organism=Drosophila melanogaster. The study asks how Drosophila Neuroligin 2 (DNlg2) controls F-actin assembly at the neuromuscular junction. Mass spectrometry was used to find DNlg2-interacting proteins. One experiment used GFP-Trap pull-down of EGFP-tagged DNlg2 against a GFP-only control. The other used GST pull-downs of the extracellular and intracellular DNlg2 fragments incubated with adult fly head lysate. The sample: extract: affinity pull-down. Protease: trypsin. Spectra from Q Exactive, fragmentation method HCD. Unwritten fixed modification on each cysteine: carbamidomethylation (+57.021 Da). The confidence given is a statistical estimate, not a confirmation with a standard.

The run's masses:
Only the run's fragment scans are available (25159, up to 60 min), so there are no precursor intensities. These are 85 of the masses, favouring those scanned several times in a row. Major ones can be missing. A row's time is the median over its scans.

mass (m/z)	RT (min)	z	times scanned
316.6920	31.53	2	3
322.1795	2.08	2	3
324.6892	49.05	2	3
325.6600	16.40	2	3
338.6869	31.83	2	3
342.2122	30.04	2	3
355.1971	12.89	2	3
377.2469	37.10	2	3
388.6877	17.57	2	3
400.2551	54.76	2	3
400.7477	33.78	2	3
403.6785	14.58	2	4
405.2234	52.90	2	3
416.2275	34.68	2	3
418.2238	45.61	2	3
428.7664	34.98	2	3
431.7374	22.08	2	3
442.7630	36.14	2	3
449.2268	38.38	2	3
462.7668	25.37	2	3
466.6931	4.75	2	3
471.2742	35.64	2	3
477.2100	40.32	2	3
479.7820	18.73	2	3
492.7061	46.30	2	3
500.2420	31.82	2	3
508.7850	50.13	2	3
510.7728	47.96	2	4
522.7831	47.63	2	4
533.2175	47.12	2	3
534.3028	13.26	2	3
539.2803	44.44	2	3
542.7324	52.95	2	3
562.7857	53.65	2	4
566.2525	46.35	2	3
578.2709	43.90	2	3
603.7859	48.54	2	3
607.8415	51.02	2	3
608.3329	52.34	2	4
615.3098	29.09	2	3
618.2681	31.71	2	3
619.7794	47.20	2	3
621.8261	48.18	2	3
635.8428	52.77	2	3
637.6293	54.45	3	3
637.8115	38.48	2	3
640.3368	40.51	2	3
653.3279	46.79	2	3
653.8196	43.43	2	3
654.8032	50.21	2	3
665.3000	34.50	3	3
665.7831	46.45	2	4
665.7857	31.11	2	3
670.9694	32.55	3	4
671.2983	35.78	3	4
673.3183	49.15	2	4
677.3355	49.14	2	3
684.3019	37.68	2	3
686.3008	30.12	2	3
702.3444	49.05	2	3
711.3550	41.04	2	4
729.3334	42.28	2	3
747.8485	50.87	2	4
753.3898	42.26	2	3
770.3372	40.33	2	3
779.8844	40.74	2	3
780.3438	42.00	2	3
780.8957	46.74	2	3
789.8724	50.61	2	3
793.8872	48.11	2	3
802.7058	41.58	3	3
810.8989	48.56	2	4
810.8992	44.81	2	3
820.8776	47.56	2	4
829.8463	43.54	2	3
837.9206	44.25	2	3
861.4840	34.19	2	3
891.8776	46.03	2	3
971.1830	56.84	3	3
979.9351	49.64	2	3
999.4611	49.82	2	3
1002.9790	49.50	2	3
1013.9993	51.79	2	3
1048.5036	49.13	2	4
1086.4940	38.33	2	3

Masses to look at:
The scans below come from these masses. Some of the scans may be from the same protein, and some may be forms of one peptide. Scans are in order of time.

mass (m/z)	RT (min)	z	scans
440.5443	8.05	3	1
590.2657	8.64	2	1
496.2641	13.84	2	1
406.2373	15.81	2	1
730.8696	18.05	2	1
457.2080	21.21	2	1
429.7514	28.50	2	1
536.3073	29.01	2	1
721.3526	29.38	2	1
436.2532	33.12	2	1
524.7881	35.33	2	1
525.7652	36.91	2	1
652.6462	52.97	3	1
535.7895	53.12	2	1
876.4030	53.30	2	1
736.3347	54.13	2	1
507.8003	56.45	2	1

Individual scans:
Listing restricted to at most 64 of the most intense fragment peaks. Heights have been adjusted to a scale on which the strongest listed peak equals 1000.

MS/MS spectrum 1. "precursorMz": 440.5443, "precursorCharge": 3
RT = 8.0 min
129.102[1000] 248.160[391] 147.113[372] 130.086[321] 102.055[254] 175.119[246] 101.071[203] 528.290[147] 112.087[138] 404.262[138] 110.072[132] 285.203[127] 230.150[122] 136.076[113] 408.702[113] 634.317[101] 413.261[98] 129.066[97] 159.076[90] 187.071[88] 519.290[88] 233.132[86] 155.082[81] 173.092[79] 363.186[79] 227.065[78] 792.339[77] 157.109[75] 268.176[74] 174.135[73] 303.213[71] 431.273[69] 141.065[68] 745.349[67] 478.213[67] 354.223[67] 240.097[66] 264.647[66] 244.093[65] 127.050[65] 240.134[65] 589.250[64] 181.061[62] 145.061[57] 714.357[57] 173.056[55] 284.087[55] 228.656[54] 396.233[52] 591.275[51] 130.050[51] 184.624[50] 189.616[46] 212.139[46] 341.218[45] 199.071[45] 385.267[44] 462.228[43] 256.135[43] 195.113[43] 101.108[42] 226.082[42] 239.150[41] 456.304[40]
Peptide: RKQN(+0.98)GEQDDTK - confident, 99%
Peaks accounted for: y1 (147.11), y2 (248.16), y3 (363.19), y4 (478.21), y7 (792.34), b2 (285.20), b3 (413.26), b4 (528.29), b4^2 (264.65), b6 (714.36), y1-H2O (129.10), y1-NH3 (130.09), y2-H2O (230.15), y3-H2O^2 (173.09), y5-NH3 (589.25), b2-NH3 (268.18), b3-NH3 (396.23), b4-NH3^2 (256.14), a3 (385.27), imm(Q) (101.07), imm(K) (101.11), imm(E) (102.06), imm(R-NH3) (112.09)

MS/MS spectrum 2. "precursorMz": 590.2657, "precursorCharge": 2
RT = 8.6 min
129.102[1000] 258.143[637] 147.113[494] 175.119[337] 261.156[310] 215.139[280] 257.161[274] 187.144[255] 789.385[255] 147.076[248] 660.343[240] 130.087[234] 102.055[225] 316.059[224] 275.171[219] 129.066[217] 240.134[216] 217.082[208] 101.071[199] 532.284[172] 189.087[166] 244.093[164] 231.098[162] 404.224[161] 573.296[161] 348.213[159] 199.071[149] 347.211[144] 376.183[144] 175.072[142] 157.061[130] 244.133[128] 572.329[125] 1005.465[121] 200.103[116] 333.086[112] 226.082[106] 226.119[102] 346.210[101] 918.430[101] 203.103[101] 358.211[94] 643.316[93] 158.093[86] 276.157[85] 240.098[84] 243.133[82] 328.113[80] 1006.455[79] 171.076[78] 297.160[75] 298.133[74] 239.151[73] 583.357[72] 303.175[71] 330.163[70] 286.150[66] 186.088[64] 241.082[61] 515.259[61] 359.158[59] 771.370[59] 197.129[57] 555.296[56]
Peptide: SSSEEQQTQR - confident, 99%
Peaks accounted for: y1 (175.12), y2 (303.18), y3 (404.22), y4 (532.28), y5 (660.34), y6 (789.39), y7 (918.43), y8 (1005.47), b2 (175.07), y1-NH3 (158.09), y2-NH3 (286.15), y4-NH3 (515.26), y5-NH3 (643.32), y6-H2O (771.37), b2-H2O (157.06), b3-H2O (244.09), a2 (147.08), imm(Q) (101.07), imm(E) (102.06)

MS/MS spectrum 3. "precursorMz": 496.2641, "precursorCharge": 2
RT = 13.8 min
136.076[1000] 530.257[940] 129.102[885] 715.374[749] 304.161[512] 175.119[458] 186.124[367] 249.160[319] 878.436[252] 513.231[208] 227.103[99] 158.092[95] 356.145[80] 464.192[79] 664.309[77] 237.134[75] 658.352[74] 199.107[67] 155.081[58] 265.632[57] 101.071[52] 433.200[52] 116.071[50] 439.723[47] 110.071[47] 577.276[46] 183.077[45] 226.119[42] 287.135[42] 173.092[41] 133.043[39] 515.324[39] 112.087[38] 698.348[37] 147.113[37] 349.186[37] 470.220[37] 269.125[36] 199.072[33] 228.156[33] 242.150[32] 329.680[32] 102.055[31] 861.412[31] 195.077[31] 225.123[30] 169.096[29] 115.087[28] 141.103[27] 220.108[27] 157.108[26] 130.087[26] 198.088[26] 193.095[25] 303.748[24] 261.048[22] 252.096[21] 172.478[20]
Peptide: IYGKPEER - confident, 99%
Peaks accounted for: y1 (175.12), y2 (304.16), y3 (433.20), y4 (530.26), y4^2 (265.63), y5 (658.35), y5^2 (329.68), y6 (715.37), y7 (878.44), y7^2 (439.72), y1-H2O (157.11), y1-NH3 (158.09), y2-NH3 (287.14), y4-NH3 (513.23), y6-NH3 (698.35), y6-H2O^2 (349.19), y7-NH3 (861.41), a2 (249.16), internal-GK (186.12), internal-PE-CO (199.11), internal-PE (227.10), internal-PEE (356.15), imm(E) (102.06), imm(R-NH3) (112.09), imm(Y) (136.08)

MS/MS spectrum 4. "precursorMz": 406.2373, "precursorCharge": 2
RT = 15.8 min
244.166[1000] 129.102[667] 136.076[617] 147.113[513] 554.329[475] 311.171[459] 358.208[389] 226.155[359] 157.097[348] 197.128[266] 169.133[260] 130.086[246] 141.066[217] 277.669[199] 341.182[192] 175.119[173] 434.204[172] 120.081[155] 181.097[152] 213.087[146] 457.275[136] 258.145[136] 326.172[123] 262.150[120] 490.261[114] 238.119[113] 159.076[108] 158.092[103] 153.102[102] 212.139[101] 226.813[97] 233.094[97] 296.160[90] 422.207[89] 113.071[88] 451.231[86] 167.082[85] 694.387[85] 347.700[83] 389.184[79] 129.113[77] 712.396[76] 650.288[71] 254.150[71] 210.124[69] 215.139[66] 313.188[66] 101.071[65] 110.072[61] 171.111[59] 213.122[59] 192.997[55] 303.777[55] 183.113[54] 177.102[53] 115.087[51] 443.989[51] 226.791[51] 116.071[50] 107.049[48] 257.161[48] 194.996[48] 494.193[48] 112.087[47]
Peptide: VGTPVNPK - confident, 99%
Peaks accounted for: y1 (147.11), y2 (244.17), y3 (358.21), y4 (457.28), y5 (554.33), y5^2 (277.67), y7 (712.40), b2 (157.10), b3 (258.15), y1-NH3 (130.09), y2-H2O (226.16), y3-NH3 (341.18), y7-H2O (694.39), y7-H2O^2 (347.70), a2 (129.10), internal-GT-H2O (141.07), internal-GT (159.08), internal-PV-CO (169.13), internal-PV (197.13), internal-PVN (311.17)

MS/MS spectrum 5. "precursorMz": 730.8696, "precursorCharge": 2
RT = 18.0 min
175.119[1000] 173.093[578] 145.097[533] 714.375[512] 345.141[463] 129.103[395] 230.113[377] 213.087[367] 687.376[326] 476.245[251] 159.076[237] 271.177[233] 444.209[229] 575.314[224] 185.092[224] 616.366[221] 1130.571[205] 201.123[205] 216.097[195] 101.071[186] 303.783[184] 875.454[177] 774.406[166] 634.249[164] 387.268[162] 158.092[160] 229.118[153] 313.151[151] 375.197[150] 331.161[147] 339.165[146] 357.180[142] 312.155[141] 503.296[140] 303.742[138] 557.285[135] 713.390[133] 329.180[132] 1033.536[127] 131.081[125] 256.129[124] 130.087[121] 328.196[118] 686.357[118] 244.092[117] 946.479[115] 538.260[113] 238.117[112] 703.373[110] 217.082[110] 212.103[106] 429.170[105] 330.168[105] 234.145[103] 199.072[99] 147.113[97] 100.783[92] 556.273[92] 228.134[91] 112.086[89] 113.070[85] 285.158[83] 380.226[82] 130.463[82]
Peptide: TAGTPSATAQVTGGNK - confident, 99%
Peaks accounted for: y1 (147.11), y4 (375.20), y5 (476.25), y6 (575.31), y7 (703.37), y8 (774.41), y9 (875.45), y10 (946.48), y11 (1033.54), y12 (1130.57), b2 (173.09), b3 (230.11), b4 (331.16), y1-H2O (129.10), y1-NH3 (130.09), y7-NH3 (686.36), y12-NH3^2 (557.29), b3-H2O (212.10), b4-H2O (313.15), a2 (145.10), internal-TGG (216.10), internal-GTP-H2O (238.12), internal-GTP (256.13), internal-QVT (329.18), internal-PSATAQ (556.27), imm(Q) (101.07)

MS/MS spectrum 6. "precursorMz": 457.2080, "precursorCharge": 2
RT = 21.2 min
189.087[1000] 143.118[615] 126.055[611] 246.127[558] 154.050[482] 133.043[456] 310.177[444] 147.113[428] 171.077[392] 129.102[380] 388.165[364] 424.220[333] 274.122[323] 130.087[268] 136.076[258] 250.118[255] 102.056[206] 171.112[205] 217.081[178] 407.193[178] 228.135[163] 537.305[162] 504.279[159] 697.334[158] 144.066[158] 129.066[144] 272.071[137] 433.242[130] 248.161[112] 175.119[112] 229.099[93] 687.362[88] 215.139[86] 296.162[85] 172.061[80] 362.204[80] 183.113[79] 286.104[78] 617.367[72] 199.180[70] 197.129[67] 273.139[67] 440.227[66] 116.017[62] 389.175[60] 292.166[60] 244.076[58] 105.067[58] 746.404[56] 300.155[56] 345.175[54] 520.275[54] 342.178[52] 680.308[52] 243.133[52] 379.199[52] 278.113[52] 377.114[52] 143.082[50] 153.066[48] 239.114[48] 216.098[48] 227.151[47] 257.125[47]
Peptide: SECLNYK - confident, 99%
Peaks accounted for: y1 (147.11), y2 (310.18), y3 (424.22), y4 (537.31), y5 (697.33), b2 (217.08), b3 (377.11), y1-H2O (129.10), y1-NH3 (130.09), y2-H2O (292.17), y3-NH3 (407.19), y4-NH3 (520.28), y5-NH3 (680.31), a2 (189.09), internal-CLN (388.17), imm(E) (102.06), imm(C(cam)) (133.04), imm(Y) (136.08)

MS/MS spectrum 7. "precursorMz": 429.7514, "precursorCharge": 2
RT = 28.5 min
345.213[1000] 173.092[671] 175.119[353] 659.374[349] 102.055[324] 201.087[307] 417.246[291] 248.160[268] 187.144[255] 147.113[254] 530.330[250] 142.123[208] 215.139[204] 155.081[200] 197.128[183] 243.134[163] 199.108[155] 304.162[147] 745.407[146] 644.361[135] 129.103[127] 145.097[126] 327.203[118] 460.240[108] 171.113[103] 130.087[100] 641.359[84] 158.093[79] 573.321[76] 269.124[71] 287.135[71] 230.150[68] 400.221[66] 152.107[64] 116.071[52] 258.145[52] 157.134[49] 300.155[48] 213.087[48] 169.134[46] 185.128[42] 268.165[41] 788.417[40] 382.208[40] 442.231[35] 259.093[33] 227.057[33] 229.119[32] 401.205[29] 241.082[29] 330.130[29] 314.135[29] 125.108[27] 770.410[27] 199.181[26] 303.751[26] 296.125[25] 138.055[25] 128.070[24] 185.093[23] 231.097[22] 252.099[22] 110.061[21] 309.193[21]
Peptide: ITALDPTK - confident, 99%
Peaks accounted for: y1 (147.11), y2 (248.16), y3 (345.21), y4 (460.24), y5 (573.32), y6 (644.36), y7 (745.41), b2 (215.14), y1-H2O (129.10), y1-NH3 (130.09), y2-H2O (230.15), y3-H2O (327.20), y4-H2O (442.23), b2-H2O (197.13), b3-H2O (268.17), a2 (187.14), internal-DPT-H2O (296.13), internal-ALD (300.16), internal-DPT (314.14), internal-TALD (401.21)
Probable second peptide in the scan: AEEILER, 2+, precursor 430.23. Ions: y1 (175.12), b2 (201.09), y2 (304.16), b3 (330.13), y3 (417.25), y4 (530.33), y5 (659.37), y6 (788.42)

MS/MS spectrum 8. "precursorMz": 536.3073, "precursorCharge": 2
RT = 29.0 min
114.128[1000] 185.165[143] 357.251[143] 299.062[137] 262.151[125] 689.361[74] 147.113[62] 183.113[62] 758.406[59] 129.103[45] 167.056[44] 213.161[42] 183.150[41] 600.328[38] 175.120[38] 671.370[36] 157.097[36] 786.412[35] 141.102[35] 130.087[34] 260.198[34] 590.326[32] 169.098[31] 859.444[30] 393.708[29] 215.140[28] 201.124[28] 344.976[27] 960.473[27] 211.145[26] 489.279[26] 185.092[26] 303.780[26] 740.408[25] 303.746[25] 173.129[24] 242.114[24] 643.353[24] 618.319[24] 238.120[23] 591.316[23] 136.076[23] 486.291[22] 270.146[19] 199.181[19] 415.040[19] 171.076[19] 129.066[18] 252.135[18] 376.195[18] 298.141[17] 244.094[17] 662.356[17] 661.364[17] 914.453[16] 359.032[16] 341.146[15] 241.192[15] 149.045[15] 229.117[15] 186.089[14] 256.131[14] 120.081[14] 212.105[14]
Peptide: VLTSAGGEPLK - confident, 99%
Peaks accounted for: y1 (147.11), y2 (260.20), y3 (357.25), y4 (486.29), y6 (600.33), y7 (671.37), y8 (758.41), y9 (859.44), b2 (213.16), y1-H2O (129.10), y1-NH3 (130.09), y8-H2O (740.41), a2 (185.17), internal-AGG (186.09), internal-GGE (244.09), internal-GGEP (341.15)

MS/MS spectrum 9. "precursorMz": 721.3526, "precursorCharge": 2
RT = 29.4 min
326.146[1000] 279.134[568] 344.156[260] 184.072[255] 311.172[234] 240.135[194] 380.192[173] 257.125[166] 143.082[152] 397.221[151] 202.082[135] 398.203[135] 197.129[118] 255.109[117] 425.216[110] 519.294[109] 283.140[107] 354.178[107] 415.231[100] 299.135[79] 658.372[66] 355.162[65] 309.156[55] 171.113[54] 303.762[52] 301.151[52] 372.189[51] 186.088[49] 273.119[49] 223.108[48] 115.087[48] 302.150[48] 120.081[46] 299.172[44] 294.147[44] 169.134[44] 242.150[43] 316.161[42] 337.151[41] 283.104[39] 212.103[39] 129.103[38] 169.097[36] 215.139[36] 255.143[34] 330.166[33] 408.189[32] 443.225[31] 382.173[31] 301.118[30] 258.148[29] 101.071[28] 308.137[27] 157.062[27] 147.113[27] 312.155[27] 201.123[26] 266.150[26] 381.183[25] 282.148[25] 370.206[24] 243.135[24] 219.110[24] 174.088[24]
Peptide: unassigned

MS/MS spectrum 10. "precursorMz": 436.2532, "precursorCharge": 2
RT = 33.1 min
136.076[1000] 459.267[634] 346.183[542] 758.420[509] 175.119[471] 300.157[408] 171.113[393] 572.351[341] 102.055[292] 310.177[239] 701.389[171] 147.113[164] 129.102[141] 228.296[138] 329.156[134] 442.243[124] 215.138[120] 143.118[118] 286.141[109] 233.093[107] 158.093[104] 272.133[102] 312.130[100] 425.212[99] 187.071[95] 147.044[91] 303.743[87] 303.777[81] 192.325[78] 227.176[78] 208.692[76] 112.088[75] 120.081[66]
Peptide: LGEIIGNR - confident, 99%
Peaks accounted for: y1 (175.12), y3 (346.18), y4 (459.27), y5 (572.35), y6 (701.39), y7 (758.42), b2 (171.11), b3 (300.16), y1-NH3 (158.09), y2-NH3 (272.13), y3-NH3 (329.16), y4-NH3 (442.24), a2 (143.12), internal-GE (187.07), internal-II (227.18), imm(E) (102.06), imm(R-NH3) (112.09)

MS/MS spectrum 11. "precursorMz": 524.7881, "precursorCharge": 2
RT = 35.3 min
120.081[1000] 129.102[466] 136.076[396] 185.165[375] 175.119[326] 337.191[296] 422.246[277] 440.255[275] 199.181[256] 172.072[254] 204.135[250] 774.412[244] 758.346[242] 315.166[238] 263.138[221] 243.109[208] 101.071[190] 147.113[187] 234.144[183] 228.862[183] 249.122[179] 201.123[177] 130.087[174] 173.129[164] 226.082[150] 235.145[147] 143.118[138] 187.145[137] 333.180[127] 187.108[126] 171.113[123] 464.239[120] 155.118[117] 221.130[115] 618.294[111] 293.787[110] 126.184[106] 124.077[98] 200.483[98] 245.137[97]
Peptide: none found

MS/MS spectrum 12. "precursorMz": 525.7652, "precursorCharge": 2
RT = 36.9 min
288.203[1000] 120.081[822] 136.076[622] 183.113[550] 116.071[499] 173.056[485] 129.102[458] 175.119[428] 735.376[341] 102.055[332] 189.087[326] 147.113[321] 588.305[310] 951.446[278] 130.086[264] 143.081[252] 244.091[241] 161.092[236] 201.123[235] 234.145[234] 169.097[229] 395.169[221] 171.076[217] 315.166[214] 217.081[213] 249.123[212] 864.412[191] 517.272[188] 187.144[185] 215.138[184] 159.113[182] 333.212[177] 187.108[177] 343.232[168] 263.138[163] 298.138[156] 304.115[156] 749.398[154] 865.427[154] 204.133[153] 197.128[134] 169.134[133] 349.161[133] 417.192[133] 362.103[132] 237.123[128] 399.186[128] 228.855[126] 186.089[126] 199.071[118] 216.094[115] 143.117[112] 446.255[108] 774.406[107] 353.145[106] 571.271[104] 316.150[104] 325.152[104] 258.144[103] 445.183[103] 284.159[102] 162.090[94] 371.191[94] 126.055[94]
Peptide: VSEFANDLR - confident, 99%
Peaks accounted for: y1 (175.12), y2 (288.20), y4 (517.27), y5 (588.31), y6 (735.38), y7 (864.41), y8 (951.45), b2 (187.11), b3 (316.15), b2-H2O (169.10), b3-H2O (298.14), a2 (159.11), imm(E) (102.06), imm(F) (120.08)

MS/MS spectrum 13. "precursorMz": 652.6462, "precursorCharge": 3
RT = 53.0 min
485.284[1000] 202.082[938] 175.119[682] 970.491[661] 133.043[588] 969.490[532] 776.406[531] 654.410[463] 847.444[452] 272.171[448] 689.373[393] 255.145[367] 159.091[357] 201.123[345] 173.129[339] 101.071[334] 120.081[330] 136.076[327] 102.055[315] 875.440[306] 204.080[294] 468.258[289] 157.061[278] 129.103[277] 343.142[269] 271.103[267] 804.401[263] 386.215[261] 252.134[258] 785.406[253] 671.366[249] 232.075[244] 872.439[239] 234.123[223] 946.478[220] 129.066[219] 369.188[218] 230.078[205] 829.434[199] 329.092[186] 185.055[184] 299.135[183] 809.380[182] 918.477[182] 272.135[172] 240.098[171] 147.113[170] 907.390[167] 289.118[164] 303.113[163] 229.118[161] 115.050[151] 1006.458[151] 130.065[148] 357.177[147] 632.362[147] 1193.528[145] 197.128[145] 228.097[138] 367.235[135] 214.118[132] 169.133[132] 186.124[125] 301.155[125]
Peptide: SNSLDNVEQPSNWVNPR - confident, 99%
Peaks accounted for: y1 (175.12), y2 (272.17), y3 (386.22), y4 (485.28), y5 (671.37), y6 (785.41), y7 (872.44), y8 (969.49), b2 (202.08), b3 (289.12), y2-NH3 (255.15), y3-NH3 (369.19), y4-NH3 (468.26), b2-NH3 (185.06), b3-H2O (271.10), internal-PSN (299.14), internal-VEQ (357.18), imm(Q) (101.07), imm(E) (102.06), imm(W) (159.09)

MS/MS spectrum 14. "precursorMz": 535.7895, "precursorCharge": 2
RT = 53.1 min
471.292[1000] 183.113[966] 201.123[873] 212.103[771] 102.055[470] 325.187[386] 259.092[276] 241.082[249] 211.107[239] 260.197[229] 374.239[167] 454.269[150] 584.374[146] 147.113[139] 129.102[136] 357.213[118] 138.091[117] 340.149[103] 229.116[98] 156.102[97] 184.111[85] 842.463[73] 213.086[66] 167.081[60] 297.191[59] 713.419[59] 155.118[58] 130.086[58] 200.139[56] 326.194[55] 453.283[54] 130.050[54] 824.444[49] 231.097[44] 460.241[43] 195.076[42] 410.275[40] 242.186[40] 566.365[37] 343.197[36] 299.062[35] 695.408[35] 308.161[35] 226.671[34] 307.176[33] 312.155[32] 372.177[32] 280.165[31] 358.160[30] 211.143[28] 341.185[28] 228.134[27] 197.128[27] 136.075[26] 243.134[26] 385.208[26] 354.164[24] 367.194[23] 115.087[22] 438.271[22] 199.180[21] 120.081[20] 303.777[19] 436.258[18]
Peptide: EVEELPNLK - confident, 99%
Peaks accounted for: y1 (147.11), y2 (260.20), y3 (374.24), y4 (471.29), y5 (584.37), y6 (713.42), y6^2 (357.21), y7 (842.46), b2 (229.12), b3 (358.16), y1-H2O (129.10), y1-NH3 (130.09), y2-H2O (242.19), y4-H2O (453.28), y4-NH3 (454.27), y6-H2O (695.41), y7-H2O (824.44), b2-H2O (211.11), b3-H2O (340.15), a1 (102.06), a2 (201.12), internal-NL-CO (200.14), internal-LP (211.14), internal-PN (212.10), internal-NL (228.13), internal-EE-CO (231.10), internal-EE-H2O (241.08), internal-EL (243.13), internal-EE (259.09), internal-LPN (325.19), internal-EEL-H2O (354.16), internal-EEL (372.18), internal-LPNL (438.27)

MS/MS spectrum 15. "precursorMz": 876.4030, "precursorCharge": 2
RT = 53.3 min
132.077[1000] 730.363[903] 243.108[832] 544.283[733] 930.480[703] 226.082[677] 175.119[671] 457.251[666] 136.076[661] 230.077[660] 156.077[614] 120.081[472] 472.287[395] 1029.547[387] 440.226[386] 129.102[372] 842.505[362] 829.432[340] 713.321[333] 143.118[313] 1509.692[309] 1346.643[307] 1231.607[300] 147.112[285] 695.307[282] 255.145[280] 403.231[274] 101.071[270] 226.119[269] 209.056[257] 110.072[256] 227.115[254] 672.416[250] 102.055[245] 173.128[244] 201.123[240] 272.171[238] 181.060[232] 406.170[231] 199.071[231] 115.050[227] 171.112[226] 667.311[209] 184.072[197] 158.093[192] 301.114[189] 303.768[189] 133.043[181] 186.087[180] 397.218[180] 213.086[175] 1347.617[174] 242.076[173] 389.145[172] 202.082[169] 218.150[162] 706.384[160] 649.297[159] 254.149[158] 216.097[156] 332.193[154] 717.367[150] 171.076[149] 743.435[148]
Peptide: NQYDSDVTVWSPQGR - confident, 99%
Peaks accounted for: y1 (175.12), y4 (457.25), y5 (544.28), y6 (730.36), y7 (829.43), y8 (930.48), y9 (1029.55), y11 (1231.61), y12 (1346.64), y13 (1509.69), b2 (243.11), b3 (406.17), y1-NH3 (158.09), y4-NH3 (440.23), b2-NH3 (226.08), b3-NH3 (389.15), internal-VT-CO (173.13), internal-QG (186.09), internal-VT (201.12), internal-PQ (226.12), imm(Q) (101.07), imm(Y) (136.08)

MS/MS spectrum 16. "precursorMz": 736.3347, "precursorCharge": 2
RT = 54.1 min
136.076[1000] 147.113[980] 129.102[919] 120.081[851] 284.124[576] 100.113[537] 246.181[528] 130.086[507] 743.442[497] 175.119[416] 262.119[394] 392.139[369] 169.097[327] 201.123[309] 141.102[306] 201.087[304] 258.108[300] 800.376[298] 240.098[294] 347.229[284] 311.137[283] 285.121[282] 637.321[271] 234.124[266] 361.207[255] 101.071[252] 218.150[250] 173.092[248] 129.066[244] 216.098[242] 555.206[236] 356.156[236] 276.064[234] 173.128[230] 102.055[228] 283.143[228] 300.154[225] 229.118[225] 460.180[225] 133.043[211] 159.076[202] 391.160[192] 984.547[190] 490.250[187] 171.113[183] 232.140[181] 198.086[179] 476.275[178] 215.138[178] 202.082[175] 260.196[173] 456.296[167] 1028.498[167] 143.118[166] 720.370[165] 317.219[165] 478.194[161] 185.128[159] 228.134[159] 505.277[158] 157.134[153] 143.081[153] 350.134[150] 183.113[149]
Peptide: unidentified

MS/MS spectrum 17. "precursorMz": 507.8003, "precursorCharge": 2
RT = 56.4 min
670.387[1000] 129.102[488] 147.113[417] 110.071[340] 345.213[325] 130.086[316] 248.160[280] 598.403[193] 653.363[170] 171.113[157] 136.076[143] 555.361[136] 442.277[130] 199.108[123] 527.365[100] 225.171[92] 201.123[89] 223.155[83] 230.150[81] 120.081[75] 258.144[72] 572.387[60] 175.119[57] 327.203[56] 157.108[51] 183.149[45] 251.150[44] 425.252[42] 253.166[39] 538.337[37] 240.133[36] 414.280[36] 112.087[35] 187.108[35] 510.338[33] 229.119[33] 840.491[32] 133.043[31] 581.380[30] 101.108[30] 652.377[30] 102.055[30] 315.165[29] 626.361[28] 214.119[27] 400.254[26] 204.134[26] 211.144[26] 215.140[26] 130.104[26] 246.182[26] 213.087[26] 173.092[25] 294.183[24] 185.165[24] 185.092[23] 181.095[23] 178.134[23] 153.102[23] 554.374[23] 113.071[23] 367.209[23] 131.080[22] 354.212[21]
Relative to scan 7, this peptide measures about 156.10 Da heavier. Shared peaks include that scan's y1, y2 and y3.
Peptide: RITALDPTK - confident, 99%
Peaks accounted for: y1 (147.11), y2 (248.16), y3 (345.21), b4 (442.28), b5 (555.36), b6 (670.39), y1-H2O (129.10), y1-NH3 (130.09), y2-H2O (230.15), y3-H2O (327.20), b2-NH3 (253.17), b3-NH3 (354.21), b4-NH3 (425.25), b5-NH3 (538.34), b6-H2O (652.38), b6-NH3 (653.36), a4 (414.28), a5 (527.37), internal-PT-CO (171.11), internal-TA (173.09), internal-PT-H2O (181.10), internal-DP-CO (185.09), internal-PT (199.11), internal-LD-CO (201.12), internal-DP (213.09), internal-IT (215.14), internal-LD (229.12), imm(K) (101.11), imm(R-NH3) (112.09), y1-H2O isotope (130.10)

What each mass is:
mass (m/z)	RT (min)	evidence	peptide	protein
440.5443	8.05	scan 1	RKQN(+0.98)GEQDDTK	Yp2
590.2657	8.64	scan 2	SSSEEQQTQR	Yp2
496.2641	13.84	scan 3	IYGKPEER	Yp2
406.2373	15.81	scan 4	VGTPVNPK	FI04003p (B9EQR0)
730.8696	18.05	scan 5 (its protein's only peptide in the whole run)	TAGTPSATAQVTGGNK	TrpRS-m (rests on one peptide)
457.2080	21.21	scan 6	SECLNYK	Prosalpha6
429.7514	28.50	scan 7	ITALDPTK	Yp2
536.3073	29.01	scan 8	VLTSAGGEPLK	FI04003p (B9EQR0)
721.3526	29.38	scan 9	unlabelled	-
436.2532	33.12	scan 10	LGEIIGNR	Yp2
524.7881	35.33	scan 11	unlabelled	-
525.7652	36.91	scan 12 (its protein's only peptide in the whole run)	VSEFANDLR	Sec8 (rests on one peptide)
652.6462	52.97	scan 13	SNSLDNVEQPSNWVNPR	Yp2
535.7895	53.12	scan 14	EVEELPNLK	Yp2
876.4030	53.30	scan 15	NQYDSDVTVWSPQGR	Prosalpha6
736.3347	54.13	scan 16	unlabelled	-
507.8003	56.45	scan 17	RITALDPTK	Yp2

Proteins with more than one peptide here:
- Scans 1, 2, 3, 7, 10, 13, 14 and 17: 8 peptides of Vitellogenin-2 (Yp2, P02844). These scans cover residues 31-56, 181-201, 228-235 and 279-295 of its 442 residues.
- Scans 4 and 8: 2 peptides of FI04003p (CG1371-RA, B9EQR0). These scans cover residues 325-335 and 1045-1052 of its 1200 residues.
- Scans 6 and 15: 2 peptides of Proteasome subunit alpha type-1 (Prosalpha6, P12881). These scans cover residues 4-18 and 90-96 of its 279 residues.